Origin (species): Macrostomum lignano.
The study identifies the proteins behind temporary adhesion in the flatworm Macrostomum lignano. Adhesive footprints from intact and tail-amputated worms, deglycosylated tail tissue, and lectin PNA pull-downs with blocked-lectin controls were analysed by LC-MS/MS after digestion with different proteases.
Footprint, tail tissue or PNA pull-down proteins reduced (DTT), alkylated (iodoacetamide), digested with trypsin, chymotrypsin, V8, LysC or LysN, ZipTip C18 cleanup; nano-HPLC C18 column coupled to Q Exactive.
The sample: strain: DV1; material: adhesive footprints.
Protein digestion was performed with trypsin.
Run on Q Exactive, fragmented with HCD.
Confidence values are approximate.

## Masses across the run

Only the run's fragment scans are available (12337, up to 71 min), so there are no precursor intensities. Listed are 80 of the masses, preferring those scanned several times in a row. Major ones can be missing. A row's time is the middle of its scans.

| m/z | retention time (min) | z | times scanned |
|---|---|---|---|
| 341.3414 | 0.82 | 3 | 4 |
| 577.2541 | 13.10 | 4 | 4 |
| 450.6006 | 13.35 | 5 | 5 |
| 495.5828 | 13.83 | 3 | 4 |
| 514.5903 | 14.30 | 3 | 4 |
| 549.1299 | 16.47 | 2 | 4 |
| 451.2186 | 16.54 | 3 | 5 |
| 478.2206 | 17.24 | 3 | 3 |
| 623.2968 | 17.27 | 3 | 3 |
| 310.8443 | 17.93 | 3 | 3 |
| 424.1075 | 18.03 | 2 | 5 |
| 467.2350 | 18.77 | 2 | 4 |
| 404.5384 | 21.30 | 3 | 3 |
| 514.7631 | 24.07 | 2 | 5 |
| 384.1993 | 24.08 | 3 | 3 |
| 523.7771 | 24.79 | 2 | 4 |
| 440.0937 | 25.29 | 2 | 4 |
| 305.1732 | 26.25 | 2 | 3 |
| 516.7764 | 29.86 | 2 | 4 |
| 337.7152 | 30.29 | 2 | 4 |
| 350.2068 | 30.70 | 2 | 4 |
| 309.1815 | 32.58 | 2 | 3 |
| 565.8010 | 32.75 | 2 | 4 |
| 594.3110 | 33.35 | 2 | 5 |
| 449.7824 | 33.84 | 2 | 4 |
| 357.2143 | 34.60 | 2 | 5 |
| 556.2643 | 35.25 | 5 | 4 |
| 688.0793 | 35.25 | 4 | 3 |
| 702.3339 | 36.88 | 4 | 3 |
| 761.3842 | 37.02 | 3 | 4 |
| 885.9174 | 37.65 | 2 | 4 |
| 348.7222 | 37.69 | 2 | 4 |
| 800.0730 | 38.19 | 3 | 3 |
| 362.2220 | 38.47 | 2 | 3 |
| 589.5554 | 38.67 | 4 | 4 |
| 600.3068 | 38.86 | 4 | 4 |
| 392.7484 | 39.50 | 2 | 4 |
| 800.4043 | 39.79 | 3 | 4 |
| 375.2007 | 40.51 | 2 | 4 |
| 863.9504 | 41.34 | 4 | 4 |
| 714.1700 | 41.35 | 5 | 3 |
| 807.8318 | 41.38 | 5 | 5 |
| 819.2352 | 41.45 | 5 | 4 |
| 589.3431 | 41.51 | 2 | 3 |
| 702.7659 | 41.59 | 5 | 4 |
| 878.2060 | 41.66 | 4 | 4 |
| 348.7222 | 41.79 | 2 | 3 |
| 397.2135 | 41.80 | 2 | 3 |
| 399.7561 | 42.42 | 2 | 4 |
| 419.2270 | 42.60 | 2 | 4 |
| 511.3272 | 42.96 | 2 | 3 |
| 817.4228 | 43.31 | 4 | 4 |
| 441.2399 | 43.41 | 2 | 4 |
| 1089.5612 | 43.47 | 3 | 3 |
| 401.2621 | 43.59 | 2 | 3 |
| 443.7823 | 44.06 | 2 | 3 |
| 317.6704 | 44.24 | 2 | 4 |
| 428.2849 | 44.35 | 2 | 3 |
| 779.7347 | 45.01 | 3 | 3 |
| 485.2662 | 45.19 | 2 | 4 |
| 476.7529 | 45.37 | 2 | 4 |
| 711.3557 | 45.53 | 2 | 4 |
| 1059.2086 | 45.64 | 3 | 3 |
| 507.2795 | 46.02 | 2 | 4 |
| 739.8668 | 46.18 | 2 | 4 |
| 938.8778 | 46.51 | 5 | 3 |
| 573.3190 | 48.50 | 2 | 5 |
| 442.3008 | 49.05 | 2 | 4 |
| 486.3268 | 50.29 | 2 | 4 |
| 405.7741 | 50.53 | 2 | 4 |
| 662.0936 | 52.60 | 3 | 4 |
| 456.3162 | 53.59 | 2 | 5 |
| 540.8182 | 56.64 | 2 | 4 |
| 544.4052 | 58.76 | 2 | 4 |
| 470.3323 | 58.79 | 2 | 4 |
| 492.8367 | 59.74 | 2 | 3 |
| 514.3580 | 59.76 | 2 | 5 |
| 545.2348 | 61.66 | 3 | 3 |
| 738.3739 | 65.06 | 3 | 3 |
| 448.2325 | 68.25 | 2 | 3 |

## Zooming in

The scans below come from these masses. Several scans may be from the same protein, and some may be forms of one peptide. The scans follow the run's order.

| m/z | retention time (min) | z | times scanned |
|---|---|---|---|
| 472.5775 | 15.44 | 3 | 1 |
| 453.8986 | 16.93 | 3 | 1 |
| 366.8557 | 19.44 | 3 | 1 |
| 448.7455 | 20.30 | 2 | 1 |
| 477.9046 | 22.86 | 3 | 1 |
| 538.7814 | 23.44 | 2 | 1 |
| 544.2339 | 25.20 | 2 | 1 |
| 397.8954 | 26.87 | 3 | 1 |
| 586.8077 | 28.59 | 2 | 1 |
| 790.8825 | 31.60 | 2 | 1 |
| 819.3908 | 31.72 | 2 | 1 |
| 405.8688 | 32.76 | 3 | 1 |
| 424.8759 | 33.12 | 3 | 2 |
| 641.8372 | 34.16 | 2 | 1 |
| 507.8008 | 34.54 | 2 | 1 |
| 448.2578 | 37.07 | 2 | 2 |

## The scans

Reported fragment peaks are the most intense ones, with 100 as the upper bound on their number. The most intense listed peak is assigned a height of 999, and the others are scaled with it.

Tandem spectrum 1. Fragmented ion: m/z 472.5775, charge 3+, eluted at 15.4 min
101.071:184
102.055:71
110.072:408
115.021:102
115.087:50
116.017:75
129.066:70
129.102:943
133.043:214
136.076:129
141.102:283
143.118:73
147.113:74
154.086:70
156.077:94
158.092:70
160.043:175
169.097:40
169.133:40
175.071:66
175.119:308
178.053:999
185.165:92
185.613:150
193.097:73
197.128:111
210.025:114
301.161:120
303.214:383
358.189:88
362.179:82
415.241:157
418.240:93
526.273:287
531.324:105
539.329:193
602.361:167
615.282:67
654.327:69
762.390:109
Best match: [Carbamidomethyl]-RSPQQC[Carbamidomethyl]AIDKR
Certainty: 0.70
Other possibilities: none
Source protein: WSC domain-containing protein (A0A1I8GNH5), if the peptide is right
Matched peaks:
- y2, 303.214
- y1, 175.119
- b4, 526.273
- Imm-C(cam), 133.043
- Imm-Q, 101.071
- y5, 602.361
- b2, 301.161
- y6, 762.390
- y4, 531.324
- y3, 418.240
- y1-NH3, 158.092
- b5, 654.327

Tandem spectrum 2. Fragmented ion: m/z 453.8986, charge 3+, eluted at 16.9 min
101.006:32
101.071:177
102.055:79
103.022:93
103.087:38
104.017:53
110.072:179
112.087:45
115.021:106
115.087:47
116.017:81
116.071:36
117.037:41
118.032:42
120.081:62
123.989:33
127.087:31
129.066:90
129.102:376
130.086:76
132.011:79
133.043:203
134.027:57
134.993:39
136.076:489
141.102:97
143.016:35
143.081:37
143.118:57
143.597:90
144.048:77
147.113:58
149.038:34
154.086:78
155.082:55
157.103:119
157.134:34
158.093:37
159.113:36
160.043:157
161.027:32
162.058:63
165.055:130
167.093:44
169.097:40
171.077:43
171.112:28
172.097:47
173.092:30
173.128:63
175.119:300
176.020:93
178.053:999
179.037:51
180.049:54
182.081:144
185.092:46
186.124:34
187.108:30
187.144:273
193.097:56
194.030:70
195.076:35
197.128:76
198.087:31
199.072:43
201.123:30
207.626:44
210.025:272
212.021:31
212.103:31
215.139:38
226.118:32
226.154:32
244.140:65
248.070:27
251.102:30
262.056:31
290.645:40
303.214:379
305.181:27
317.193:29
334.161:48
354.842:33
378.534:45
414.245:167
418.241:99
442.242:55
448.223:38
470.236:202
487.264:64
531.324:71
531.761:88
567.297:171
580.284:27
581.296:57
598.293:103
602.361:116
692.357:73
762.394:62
Best match: RSPEQC[Carbamidomethyl]AIDKR
Certainty: 0.99
Other possibilities: none
Source protein: WSC domain-containing protein (A0A1I8GNH5) (or a close relative)
Matched peaks:
- y2, 303.214
- y1, 175.119
- Imm-C(cam), 133.043
- b4, 470.236
- Imm-Q, 101.071
- y5, 602.361
- b5, 598.293
- y3, 418.241
- y2-NH3++, 143.597
- Imm-E, 102.055
- y4, 531.324
- b2, 244.140
- y6, 762.394
- a4, 442.242
- Imm-R-NH3, 112.087
- b5-H2O++, 290.645
- p-NH3+++, 448.223
- y1-NH3, 158.093
- b5-H2O, 580.284

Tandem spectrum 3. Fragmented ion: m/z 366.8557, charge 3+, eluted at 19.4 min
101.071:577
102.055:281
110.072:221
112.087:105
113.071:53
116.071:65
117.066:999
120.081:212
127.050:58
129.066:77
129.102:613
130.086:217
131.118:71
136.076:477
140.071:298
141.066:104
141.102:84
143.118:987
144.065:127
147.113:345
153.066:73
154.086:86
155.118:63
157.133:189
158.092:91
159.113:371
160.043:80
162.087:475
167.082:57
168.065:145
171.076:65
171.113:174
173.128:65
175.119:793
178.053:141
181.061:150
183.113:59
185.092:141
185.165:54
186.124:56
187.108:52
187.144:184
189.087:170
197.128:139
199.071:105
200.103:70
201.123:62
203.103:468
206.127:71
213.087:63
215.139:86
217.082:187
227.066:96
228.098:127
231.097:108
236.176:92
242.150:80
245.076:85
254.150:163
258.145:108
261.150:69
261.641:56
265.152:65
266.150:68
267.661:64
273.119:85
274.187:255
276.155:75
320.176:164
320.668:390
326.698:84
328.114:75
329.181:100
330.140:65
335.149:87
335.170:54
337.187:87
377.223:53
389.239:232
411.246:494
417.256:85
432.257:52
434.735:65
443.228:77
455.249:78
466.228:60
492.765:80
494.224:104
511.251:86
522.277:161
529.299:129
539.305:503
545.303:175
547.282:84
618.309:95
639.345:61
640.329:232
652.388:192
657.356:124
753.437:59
Best match: TEDTLQHVR
Certainty: 0.99
Other possibilities: none
Source protein: VWFA domain-containing protein (BOX15_Mlig032082g1, A0A267ELE4)
Matched peaks:
- y1, 175.119
- Imm-Q, 101.071
- y4, 539.305
- y3, 411.246
- a2, 203.103
- Imm-E, 102.055
- y2, 274.187
- Imm-H, 110.072
- y5, 652.388
- y4-NH3, 522.277
- b2, 231.097
- Imm-R-NH3, 112.087
- y1-NH3, 158.092
- y5++, 326.698
- b3-H2O, 328.114
- y3++, 206.127
- y7++, 434.735
- b2-H2O, 213.087
- y6, 753.437
- y4-NH3++, 261.641
- y6++, 377.223

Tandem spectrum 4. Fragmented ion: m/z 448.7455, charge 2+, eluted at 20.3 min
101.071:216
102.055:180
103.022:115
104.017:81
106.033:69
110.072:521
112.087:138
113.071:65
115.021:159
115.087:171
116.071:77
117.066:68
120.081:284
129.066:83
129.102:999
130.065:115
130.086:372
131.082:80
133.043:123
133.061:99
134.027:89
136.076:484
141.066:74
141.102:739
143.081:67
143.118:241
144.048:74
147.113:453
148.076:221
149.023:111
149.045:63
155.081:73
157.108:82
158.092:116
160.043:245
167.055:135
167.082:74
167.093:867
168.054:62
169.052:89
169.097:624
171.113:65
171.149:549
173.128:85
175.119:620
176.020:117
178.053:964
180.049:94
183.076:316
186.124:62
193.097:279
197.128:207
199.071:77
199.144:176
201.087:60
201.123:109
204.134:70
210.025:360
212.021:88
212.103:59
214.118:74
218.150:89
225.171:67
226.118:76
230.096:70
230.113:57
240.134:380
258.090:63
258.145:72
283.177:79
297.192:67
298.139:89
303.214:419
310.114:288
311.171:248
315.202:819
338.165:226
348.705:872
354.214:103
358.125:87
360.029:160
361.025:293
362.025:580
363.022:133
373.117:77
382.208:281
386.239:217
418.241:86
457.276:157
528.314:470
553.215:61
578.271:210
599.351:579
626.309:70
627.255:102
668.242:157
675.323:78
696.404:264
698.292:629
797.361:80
Best match: [Acetyl]-SAPAAAAPAK
Certainty: 0.99
Other possibilities: none
Source protein: H15 domain-containing protein (A0A1I8IAY8)
Matched peaks:
- y1-H2O, 129.102
- y8++, 348.705
- y3, 315.202
- y7, 599.351
- y6, 528.314
- y1, 147.113
- APA internal, 240.134
- y1-NH3, 130.086
- b2-H2O, 183.076
- PAAAA internal, 382.208
- y8, 696.404
- APAA internal, 311.171
- y4, 386.239
- a1, 102.055
- y5, 457.276
- y2-NH3, 201.123
- b3, 298.139
- y2, 218.150
- AAA internal, 214.118
- y3-H2O, 297.192
- b2, 201.087

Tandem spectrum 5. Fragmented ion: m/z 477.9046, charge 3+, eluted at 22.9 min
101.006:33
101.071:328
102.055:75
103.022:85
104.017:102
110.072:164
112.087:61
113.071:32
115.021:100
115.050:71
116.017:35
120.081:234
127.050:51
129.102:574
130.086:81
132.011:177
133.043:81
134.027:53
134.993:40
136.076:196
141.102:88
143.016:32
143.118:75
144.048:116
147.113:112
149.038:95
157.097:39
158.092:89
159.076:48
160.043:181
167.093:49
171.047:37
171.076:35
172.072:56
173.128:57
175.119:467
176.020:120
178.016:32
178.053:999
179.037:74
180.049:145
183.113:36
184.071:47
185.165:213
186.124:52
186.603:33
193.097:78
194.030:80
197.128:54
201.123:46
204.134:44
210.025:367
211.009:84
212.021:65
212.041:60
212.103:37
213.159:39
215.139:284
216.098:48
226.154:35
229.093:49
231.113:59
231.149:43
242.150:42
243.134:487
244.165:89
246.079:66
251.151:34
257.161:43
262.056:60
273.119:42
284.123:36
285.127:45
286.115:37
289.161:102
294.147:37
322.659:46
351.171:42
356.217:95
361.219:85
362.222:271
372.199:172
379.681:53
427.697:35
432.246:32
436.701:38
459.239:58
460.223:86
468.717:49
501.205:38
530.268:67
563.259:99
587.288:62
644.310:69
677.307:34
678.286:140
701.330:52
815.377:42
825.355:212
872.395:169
Best match: GGGGGGGGRTASGGRGGR as its M+1 isotope
Certainty: 0.50
Other possibilities: none
Source protein: Cadherin domain-containing protein (BOX15_Mlig008928g3, A0A267GUC0), if the peptide is right
Matched peaks:
- y5-NH3++, 243.134
- y1, 175.119
- b12, 872.395
- y3, 289.161
- b15-NH3++, 563.259
- y1-NH3, 158.092
- b2, 115.050
- Imm-R-NH3, 112.087
- b3, 172.072
- b4, 229.093
- b12++, 436.701
- b5, 286.115
- b12-H2O++, 427.697

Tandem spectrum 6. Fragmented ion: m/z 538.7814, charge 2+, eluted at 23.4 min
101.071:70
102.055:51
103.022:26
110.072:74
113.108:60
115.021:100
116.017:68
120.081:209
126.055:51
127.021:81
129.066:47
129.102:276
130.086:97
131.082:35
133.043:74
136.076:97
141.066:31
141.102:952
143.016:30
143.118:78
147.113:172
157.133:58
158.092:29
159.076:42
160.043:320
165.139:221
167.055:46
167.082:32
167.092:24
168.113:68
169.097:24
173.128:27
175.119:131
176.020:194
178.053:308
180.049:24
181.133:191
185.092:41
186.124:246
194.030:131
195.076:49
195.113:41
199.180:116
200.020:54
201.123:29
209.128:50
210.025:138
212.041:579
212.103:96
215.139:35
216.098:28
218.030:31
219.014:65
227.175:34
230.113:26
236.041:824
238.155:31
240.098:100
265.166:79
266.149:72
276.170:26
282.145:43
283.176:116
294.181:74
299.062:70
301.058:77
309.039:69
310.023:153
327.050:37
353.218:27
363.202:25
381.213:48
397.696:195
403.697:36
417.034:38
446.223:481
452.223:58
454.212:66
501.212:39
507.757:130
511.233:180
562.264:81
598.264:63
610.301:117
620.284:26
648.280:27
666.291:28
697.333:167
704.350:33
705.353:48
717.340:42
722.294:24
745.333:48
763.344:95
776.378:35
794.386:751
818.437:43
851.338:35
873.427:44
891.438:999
Best match: [Carbamidomethyl]-KPPSVGC[Carbamidomethyl]FK
Certainty: 0.85
Other possibilities: K[Carbamidomethyl]PPSVGC[Carbamidomethyl]FK 0.05
Source protein: WSC domain-containing protein (A0A1I8GNH5)
Matched peaks (best match):
- y8, 891.438
- y7, 794.386
- y8++, 446.223
- y1-H2O, 129.102
- b1, 186.124
- Imm-F, 120.081
- y7++, 397.696
- y4, 511.233
- y1, 147.113
- y6, 697.333
- y5, 610.301
- b2, 283.176
- y1-NH3, 130.086
- b2-H2O, 265.166
- y2, 294.181
- Imm-C(cam), 133.043
- b2-NH3, 266.149
- y3, 454.212
- PPSVGC[Carbamidomethyl] internal, 598.264
- PPSV internal, 381.213
- y8-H2O, 873.427
- PPS internal, 282.145
- PSVGC[Carbamidomethyl] internal, 501.212
- y7-H2O, 776.378
- PSVGC[Carbamidomethyl]F internal, 648.280
- y2-H2O, 276.170
- b3-NH3, 363.202

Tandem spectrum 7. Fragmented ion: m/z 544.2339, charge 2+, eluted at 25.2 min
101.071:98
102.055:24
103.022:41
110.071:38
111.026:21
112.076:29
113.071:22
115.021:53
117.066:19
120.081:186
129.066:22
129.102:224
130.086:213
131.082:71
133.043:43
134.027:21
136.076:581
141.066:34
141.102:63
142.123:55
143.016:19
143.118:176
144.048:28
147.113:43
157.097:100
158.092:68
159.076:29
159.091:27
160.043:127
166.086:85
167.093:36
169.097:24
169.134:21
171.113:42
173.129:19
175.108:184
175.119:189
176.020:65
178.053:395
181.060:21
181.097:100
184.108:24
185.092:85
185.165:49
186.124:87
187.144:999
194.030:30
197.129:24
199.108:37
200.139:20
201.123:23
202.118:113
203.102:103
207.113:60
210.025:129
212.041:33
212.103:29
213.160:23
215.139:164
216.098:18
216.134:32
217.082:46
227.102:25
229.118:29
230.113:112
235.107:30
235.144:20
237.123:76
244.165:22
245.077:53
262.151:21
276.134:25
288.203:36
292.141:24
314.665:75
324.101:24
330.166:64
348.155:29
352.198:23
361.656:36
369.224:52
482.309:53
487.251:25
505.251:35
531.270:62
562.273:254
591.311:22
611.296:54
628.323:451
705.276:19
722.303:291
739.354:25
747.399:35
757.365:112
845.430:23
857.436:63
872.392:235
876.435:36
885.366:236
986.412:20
Best match: TTYC[Carbamidomethyl]GGSWR
Certainty: 0.99
Other possibilities: none
Source protein: WSC domain-containing protein (BOX15_Mlig000253g7, A0A267FNB3)
Matched peaks:
- Imm-Y, 136.076
- y6, 722.303
- y5, 562.273
- y7, 885.366
- y1, 175.119
- a2, 175.108
- b2, 203.102
- b2-H2O, 185.092
- y1-NH3, 158.092
- Imm-C(cam), 133.043
- y6++, 361.656
- y4, 505.251
- b3-H2O, 348.155
- Imm-W, 159.091
- y8, 986.412
- y6-NH3, 705.276
Probably mixed in: TIDEPPC[Carbamidomethyl]VR/2 at m/z 543.76, with b2 215.139, b3 330.166, y4 531.270, y5 628.323, y6 757.365, y7 872.392

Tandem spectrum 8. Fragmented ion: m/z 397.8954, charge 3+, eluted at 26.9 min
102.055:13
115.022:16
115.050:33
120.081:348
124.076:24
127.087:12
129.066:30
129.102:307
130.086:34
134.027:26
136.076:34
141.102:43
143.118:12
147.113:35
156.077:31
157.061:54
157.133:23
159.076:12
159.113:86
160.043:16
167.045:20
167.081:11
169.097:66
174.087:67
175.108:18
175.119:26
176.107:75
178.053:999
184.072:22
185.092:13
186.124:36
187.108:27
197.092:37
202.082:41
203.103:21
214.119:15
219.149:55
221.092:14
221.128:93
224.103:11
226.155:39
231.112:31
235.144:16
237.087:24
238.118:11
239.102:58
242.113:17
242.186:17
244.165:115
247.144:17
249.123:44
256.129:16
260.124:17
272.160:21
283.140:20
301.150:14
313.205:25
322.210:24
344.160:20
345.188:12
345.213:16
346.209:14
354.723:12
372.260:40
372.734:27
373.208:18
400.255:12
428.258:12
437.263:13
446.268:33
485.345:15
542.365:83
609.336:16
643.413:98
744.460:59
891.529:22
Best match: NSVFTTGLKPK
Certainty: 0.99
Other possibilities: none
Source protein: WSC domain-containing protein (BOX15_Mlig000253g7, A0A267FNB3)
Matched peaks:
- Imm-F, 120.081
- y1-H2O, 129.102
- y2, 244.165
- y6, 643.413
- y5, 542.365
- a2, 174.087
- y7, 744.460
- b2, 202.082
- y3, 372.260
- y2-H2O, 226.155
- y1, 147.113
- y1-NH3, 130.086
- y8++, 446.268
- y7++, 372.734
- y6-H2O++, 313.205
- y6++, 322.210
- y8, 891.529
- b2-H2O, 184.072
- TGL internal, 272.160
- b3-H2O, 283.140
- TTGL internal, 373.208
- TTG-H2O internal, 242.113
- TTG internal, 260.124
- y4, 485.345
- b3, 301.150
- y8-H2O++, 437.263
- TGLK internal, 400.255

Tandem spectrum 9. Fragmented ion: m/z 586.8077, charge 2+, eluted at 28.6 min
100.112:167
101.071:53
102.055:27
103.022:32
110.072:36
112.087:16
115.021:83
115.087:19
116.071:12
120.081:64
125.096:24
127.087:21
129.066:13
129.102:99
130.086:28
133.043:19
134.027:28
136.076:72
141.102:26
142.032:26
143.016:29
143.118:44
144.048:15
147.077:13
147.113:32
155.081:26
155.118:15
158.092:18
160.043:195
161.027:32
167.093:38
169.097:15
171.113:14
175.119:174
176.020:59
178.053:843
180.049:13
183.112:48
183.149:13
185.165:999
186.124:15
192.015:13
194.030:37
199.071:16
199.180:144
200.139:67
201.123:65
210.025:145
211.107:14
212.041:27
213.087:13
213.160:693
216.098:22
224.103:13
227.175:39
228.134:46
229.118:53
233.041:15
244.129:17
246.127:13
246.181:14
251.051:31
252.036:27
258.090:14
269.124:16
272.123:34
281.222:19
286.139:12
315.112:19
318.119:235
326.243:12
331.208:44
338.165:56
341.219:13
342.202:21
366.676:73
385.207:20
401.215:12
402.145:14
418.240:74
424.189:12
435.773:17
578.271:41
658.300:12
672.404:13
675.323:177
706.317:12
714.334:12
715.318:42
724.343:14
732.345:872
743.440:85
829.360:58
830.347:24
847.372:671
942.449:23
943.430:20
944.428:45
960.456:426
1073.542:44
Best match: VLIDGPC[Carbamidomethyl]SGVR
Certainty: 0.99
Other possibilities: none
Source protein: Large ribosomal subunit protein eL14 (A0A1I8HNV9)
Matched peaks:
- a2, 185.165
- y7, 732.345
- b2, 213.160
- y8, 847.372
- y9, 960.456
- y6, 675.323
- y1, 175.119
- LI-CO internal, 199.180
- y4, 418.240
- y7++, 366.676
- ID-CO internal, 201.123
- y8-H2O, 829.360
- y6++, 338.165
- ID internal, 229.118
- y10, 1073.542
- y3, 331.208
- y7-NH3, 715.318
- y5, 578.271
- LI internal, 227.175
- GP internal, 155.081
- y8-NH3, 830.347
- y9-H2O, 942.449
- GP-CO internal, 127.087
- LID internal, 342.202
- y9-NH3, 943.430
- GPC[Carbamidomethyl] internal, 315.112
- Imm-C(cam), 133.043
- y1-NH3, 158.092
- SGV internal, 244.129
- Imm-R-NH3, 112.087
- PC[Carbamidomethyl] internal, 258.090
- GPC[Carbamidomethyl]S internal, 402.145
- b3, 326.243
- y7-H2O, 714.334
- IDG internal, 286.139
- y4-NH3, 401.215
- y6-NH3, 658.300
- y8++, 424.189

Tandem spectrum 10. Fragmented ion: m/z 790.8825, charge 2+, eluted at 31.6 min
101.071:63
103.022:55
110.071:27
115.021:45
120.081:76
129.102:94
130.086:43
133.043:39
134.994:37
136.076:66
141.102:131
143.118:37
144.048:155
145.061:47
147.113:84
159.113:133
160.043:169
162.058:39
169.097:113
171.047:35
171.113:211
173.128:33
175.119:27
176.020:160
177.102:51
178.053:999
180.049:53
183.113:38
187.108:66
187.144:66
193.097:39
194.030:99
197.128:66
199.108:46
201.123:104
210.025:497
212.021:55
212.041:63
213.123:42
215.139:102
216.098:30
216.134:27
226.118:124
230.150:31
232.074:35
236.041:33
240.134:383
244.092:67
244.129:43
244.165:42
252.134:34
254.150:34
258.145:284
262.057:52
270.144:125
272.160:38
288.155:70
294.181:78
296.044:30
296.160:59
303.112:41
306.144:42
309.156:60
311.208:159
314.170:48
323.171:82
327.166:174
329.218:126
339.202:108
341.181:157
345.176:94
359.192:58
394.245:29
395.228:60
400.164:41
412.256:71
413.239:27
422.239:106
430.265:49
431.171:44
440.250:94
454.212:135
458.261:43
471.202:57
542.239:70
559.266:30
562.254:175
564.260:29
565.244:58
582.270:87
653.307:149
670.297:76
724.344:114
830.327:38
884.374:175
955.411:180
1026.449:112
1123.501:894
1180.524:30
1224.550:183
Best match: LGSVTPAAC[Carbamidomethyl]AAQC[Carbamidomethyl]FK
Certainty: 0.99
Other possibilities: none
Source protein: WSC domain-containing protein (A0A1I8GNH5)
Matched peaks:
- y10, 1123.501
- b3-H2O, 240.134
- b3, 258.145
- b2, 171.113
- y11, 1224.550
- y8, 955.411
- y10++, 562.254
- y7, 884.374
- TPAA internal, 341.181
- y5, 653.307
- y3, 454.212
- TPA internal, 270.144
- GSV-H2O internal, 226.118
- y6, 724.344
- y9, 1026.449
- b4-H2O, 339.202
- y1-H2O, 129.102
- GSVT internal, 345.176
- b5-H2O, 440.250
- y4, 582.270
- y1, 147.113
- y2, 294.181
- Imm-F, 120.081
- PAAC[Carbamidomethyl]AA internal, 542.239
- SVT internal, 288.155
- Imm-Q, 101.071
- y4-NH3, 565.244
- PAAC[Carbamidomethyl]A internal, 471.202
- a5, 430.265
- C[Carbamidomethyl]AAQ internal, 431.171
- GSV internal, 244.129
- y1-NH3, 130.086
- b5, 458.261
- PAAC[Carbamidomethyl] internal, 400.164
- AAC[Carbamidomethyl] internal, 303.112
- Imm-C(cam), 133.043
- a2, 143.118
- TPA-H2O internal, 252.134
- a3, 230.150
- y4-H2O, 564.260

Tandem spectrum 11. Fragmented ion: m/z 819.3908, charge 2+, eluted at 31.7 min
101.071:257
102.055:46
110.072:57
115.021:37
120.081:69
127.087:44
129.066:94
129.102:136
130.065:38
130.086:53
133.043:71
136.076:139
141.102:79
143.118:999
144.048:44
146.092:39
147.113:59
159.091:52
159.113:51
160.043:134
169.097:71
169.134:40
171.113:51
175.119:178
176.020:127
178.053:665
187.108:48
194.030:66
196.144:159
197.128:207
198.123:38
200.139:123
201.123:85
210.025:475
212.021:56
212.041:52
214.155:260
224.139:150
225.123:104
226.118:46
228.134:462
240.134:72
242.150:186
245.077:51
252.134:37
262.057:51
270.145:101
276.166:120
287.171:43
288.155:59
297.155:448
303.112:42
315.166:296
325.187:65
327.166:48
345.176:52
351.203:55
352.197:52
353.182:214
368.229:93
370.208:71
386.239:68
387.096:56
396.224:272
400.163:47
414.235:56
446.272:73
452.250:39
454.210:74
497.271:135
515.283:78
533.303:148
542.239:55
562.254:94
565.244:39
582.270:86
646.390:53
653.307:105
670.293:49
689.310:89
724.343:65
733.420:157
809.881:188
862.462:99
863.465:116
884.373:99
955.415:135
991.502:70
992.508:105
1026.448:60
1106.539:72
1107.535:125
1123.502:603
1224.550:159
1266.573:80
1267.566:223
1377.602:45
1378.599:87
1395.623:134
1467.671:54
Relative to scan 10, this peptide measures about 57.02 Da heavier. The peaks in common include scan 10's y5, y6, y7, y8, y9, y10, y10++ and y11. Shifted by that mass: scan 10's b2 to 228.134, b3 to 315.166, b5 to 515.283.
Best match: [Carbamidomethyl]-LGSVTPAAC[Carbamidomethyl]AAQC[Carbamidomethyl]FK
Certainty: 0.85
Other possibilities: none
Source protein: WSC domain-containing protein (A0A1I8GNH5)
Matched peaks:
- a1, 143.118
- y10, 1123.502
- b2, 228.134
- b3-H2O, 297.155
- b3, 315.166
- b4-H2O, 396.224
- Imm-Q, 101.071
- y11, 1224.550
- y1-H2O, 129.102
- b5-H2O, 497.271
- y8, 955.415
- a2, 200.139
- y5, 653.307
- TPA internal, 270.145
- y7, 884.373
- y10++, 562.254
- y4, 582.270
- b5, 515.283
- y3, 454.210
- PAA internal, 240.134
- Imm-C(cam), 133.043
- Imm-F, 120.081
- a4, 386.239
- y6, 724.343
- y9, 1026.448
- y1, 147.113
- SVT internal, 288.155
- b4, 414.235
- PAAC[Carbamidomethyl]AA internal, 542.239
- y14, 1467.671
- y1-NH3, 130.086
- GSVT internal, 345.176
- b1, 171.113
- PAAC[Carbamidomethyl] internal, 400.163
- a3, 287.171
- AAC[Carbamidomethyl] internal, 303.112
- y4-NH3, 565.244
- TPA-H2O internal, 252.134

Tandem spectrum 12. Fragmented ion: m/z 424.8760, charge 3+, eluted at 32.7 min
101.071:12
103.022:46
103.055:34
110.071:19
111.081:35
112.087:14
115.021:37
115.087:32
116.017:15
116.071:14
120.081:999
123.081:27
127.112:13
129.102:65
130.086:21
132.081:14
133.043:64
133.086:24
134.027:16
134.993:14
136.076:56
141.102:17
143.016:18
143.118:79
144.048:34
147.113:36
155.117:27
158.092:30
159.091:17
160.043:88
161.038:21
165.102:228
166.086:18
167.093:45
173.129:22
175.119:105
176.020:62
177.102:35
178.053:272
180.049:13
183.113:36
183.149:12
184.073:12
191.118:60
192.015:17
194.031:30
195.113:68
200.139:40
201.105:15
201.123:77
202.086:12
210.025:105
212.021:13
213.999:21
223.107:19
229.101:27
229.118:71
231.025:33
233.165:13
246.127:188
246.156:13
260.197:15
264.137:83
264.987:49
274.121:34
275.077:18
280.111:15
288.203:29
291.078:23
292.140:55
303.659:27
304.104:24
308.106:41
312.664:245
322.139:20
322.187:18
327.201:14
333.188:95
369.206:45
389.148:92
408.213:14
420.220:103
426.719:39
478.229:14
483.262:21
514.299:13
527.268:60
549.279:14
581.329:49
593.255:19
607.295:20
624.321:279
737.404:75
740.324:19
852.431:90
Best match: FC[Carbamidomethyl]IDLPH[Carbamidomethyl]SAR
Certainty: 0.90
Other possibilities: none
Source protein: Large ribosomal subunit protein eL14 (A0A1I8HNV9)
Matched peaks:
- Imm-F, 120.081
- y5, 624.321
- y5++, 312.664
- C[Carbamidomethyl]I-CO internal, 246.127
- y1, 175.119
- y3, 333.188
- C[Carbamidomethyl]ID internal, 389.148
- y7, 852.431
- y4++, 264.137
- ID-CO internal, 201.123
- y6, 737.404
- ID internal, 229.118
- Imm-C(cam), 133.043
- y4, 527.268
- PH[Carbamidomethyl] internal, 292.140
- y6++, 369.206
- b2, 308.106
- y7++, 426.719
- C[Carbamidomethyl]I internal, 274.121
- y1-NH3, 158.092
- y5-H2O++, 303.659
- y8++, 483.262
- y5-NH3, 607.295
- Imm-H, 110.071
- a2, 280.111
- Imm-R-NH3, 112.087
- y2, 246.156

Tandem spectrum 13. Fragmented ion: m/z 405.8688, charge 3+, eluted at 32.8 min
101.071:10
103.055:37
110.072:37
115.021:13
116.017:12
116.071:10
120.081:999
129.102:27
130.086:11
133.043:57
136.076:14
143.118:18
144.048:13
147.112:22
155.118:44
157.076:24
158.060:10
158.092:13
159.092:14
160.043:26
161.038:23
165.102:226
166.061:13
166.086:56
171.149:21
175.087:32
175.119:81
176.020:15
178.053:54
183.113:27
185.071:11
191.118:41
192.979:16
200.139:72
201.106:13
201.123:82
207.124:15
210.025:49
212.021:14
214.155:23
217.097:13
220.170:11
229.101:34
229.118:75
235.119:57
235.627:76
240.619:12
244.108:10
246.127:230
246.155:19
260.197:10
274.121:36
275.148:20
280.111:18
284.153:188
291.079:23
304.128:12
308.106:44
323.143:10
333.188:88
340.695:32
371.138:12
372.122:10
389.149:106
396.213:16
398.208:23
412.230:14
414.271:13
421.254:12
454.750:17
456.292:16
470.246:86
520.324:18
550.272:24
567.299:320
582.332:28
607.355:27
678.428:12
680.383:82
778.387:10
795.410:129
Relative to scan 12, the neutral mass is about 57.02 Da lighter. Recurring here: scan 12's b2, y1, y2 and y3. Shifted by that mass, divided by the ion's charge: that scan's y4 to 470.246, y4++ to 235.627, y5 to 567.299, y5++ to 284.153, y6 to 680.383.
Best match: FC[Carbamidomethyl]IDLPHSAR
Certainty: 0.99
Other possibilities: none
Source protein: Large ribosomal subunit protein eL14 (A0A1I8HNV9)
Matched peaks:
- Imm-F, 120.081
- y5, 567.299
- C[Carbamidomethyl]I-CO internal, 246.127
- y5++, 284.153
- y7, 795.410
- C[Carbamidomethyl]ID internal, 389.149
- y3, 333.188
- y4, 470.246
- y6, 680.383
- ID-CO internal, 201.123
- y1, 175.119
- y4++, 235.627
- ID internal, 229.118
- Imm-C(cam), 133.043
- PH internal, 235.119
- b2, 308.106
- Imm-H, 110.072
- C[Carbamidomethyl]I internal, 274.121
- y6++, 340.695
- y5-NH3, 550.272
- y7++, 398.208
- y5-H2O++, 275.148
- y2, 246.155
- a2, 280.111
- y8++, 454.750
- PH-CO internal, 207.124
- y1-NH3, 158.092
- y7-NH3, 778.387

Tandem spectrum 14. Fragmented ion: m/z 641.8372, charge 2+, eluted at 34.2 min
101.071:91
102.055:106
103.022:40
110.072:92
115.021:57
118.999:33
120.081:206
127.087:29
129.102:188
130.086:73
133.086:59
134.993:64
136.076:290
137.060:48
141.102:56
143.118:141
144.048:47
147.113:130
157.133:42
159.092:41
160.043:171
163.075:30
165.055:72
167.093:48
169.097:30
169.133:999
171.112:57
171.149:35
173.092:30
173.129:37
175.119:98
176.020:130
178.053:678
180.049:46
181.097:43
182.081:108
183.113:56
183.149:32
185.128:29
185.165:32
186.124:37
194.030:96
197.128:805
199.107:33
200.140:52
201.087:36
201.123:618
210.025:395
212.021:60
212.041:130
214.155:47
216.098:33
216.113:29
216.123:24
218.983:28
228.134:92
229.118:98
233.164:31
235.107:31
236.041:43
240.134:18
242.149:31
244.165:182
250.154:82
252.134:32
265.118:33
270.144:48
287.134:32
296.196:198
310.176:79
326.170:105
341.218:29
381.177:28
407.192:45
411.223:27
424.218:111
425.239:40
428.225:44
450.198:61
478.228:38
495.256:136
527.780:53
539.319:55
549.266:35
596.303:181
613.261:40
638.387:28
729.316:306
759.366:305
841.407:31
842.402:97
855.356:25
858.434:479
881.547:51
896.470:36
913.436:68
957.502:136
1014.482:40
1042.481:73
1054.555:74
Best match: DLPVVYTANYK
Certainty: 0.99
Other possibilities: none
Source protein: WSC domain-containing protein (BOX15_Mlig000253g7, A0A267FNB3)
Matched peaks:
- a2, 201.123
- y7, 858.434
- y6, 759.366
- Imm-Y, 136.076
- PVV internal, 296.196
- y1-H2O, 129.102
- y5, 596.303
- y8, 957.502
- y4, 495.256
- y1, 147.113
- y3, 424.218
- b3, 326.170
- b2, 229.118
- y2, 310.176
- y9, 1054.555
- y1-NH3, 130.086
- YTAN internal, 450.198
- y9++, 527.780
- y3-NH3, 407.192
- b4, 425.239
- y4-NH3, 478.228
- TAN internal, 287.134
- y7-NH3, 841.407

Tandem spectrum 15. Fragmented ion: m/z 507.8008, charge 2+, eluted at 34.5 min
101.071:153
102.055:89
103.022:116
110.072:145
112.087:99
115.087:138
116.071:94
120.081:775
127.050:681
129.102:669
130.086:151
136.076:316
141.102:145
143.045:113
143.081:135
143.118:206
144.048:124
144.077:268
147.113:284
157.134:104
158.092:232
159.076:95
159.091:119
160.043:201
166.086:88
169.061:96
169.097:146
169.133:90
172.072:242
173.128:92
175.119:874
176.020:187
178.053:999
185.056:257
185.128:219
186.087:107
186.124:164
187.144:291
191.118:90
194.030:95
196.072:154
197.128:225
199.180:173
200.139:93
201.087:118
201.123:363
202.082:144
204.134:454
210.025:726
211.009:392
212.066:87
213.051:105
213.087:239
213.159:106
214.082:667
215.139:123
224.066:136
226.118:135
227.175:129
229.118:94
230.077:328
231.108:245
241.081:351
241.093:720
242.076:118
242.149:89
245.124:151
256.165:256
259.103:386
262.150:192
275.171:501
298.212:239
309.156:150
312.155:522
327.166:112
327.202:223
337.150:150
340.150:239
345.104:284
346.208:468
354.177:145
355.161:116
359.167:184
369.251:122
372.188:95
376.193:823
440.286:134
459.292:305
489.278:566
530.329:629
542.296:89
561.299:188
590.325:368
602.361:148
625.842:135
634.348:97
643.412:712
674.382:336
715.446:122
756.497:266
Best match: [Carbamidomethyl]-NSIIALAAGK
Certainty: 0.85
Other possibilities: none
Source protein: Large ribosomal subunit protein eL14 (A0A1I8HNV9)
Matched peaks:
- b2-H2O, 241.093
- y7, 643.412
- y1-H2O, 129.102
- y6, 530.329
- y3, 275.171
- y4, 346.208
- y2, 204.134
- b2, 259.103
- y5, 459.292
- y1, 147.113
- a1, 144.077
- y8, 756.497
- ALA internal, 256.165
- a2, 231.108
- b1, 172.072
- IIA internal, 298.212
- ALAA internal, 327.202
- y2-H2O, 186.124
- y1-NH3, 130.086
- b3-H2O, 354.177
- IALA internal, 369.251
- b2-NH3, 242.076
- b3-NH3, 355.161
- b3, 372.188

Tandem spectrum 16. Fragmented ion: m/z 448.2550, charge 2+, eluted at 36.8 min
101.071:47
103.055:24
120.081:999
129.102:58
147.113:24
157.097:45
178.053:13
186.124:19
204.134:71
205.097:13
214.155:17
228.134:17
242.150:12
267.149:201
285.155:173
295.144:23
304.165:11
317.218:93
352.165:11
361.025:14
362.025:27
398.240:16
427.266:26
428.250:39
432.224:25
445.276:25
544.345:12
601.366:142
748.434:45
Best match: FFGVQIGK
Certainty: 0.99
Other possibilities: none
Source protein: WSC domain-containing protein (BOX15_Mlig000253g7, A0A267FNB3)
Matched peaks:
- Imm-F, 120.081
- a2, 267.149
- GVQ internal, 285.155
- y6, 601.366
- y3, 317.218
- y2, 204.134
- y1-H2O, 129.102
- Imm-Q, 101.071
- y7, 748.434
- GV internal, 157.097
- y4-NH3, 428.250
- y4-H2O, 427.266
- y4, 445.276
- FGVQ internal, 432.224
- y1, 147.113
- b2, 295.144
- y2-H2O, 186.124
- VQ internal, 228.134
- QI-CO internal, 214.155
- GVQI internal, 398.240
- FG internal, 205.097
- y5, 544.345
- QI internal, 242.150
- b3, 352.165
- FGV internal, 304.165

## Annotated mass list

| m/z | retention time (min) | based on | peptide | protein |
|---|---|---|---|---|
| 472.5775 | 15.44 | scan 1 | [Carbamidomethyl]-RSPQQC[Carbamidomethyl]AIDKR (uncertain) | WSC domain-containing protein (A0A1I8GNH5), if the peptide is right |
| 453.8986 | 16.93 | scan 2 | RSPEQC[Carbamidomethyl]AIDKR | WSC domain-containing protein (A0A1I8GNH5) (or a close relative) |
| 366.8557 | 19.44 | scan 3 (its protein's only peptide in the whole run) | TEDTLQHVR | VWFA domain-containing protein (A0A267ELE4) (rests on one peptide) |
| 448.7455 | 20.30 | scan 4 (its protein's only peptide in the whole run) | [Acetyl]-SAPAAAAPAK | H15 domain-containing protein (A0A1I8IAY8) (rests on one peptide) |
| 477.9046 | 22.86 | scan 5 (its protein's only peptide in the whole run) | GGGGGGGGRTASGGRGGR as its M+1 isotope (only a guess) | Cadherin domain-containing protein (A0A267GUC0), if the peptide is right (rests on one peptide) |
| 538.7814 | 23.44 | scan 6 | [Carbamidomethyl]-KPPSVGC[Carbamidomethyl]FK (site uncertain) | WSC domain-containing protein (A0A1I8GNH5) |
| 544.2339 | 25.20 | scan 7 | TTYC[Carbamidomethyl]GGSWR | WSC domain-containing protein (A0A267FNB3) |
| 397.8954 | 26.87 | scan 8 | NSVFTTGLKPK | WSC domain-containing protein (A0A267FNB3) |
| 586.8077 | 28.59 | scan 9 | VLIDGPC[Carbamidomethyl]SGVR | Large ribosomal subunit protein eL14 (A0A1I8HNV9) |
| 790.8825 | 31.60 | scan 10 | LGSVTPAAC[Carbamidomethyl]AAQC[Carbamidomethyl]FK | WSC domain-containing protein (A0A1I8GNH5) |
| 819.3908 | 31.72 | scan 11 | [Carbamidomethyl]-LGSVTPAAC[Carbamidomethyl]AAQC[Carbamidomethyl]FK | WSC domain-containing protein (A0A1I8GNH5) |
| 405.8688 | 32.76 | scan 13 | FC[Carbamidomethyl]IDLPHSAR | Large ribosomal subunit protein eL14 (A0A1I8HNV9) |
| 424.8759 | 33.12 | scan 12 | FC[Carbamidomethyl]IDLPH[Carbamidomethyl]SAR | Large ribosomal subunit protein eL14 (A0A1I8HNV9) |
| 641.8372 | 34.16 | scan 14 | DLPVVYTANYK | WSC domain-containing protein (A0A267FNB3) |
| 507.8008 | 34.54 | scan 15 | [Carbamidomethyl]-NSIIALAAGK | Large ribosomal subunit protein eL14 (A0A1I8HNV9) |
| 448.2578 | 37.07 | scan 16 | FFGVQIGK | WSC domain-containing protein (A0A267FNB3) |

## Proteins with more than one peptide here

- Scans 2, 6, 10 and 11: 3 peptides of WSC domain-containing protein (A0A1I8GNH5). These scans cover residues 116-124, 138-152 and 214-224 of its 342 residues. 1 of the peptides could also come from a close relative. Scan 1 may belong here too.
- Scans 7, 8, 14 and 16: 4 peptides of WSC domain-containing protein (BOX15_Mlig000253g7, A0A267FNB3). These scans cover residues 7-17, 79-89, 135-142 and 170-178 of its 1315 residues.
- Scans 9, 12, 13 and 15: 3 peptides of Large ribosomal subunit protein eL14 (A0A1I8HNV9). These scans cover residues 37-47, 61-70 and 121-130 of its 1140 residues.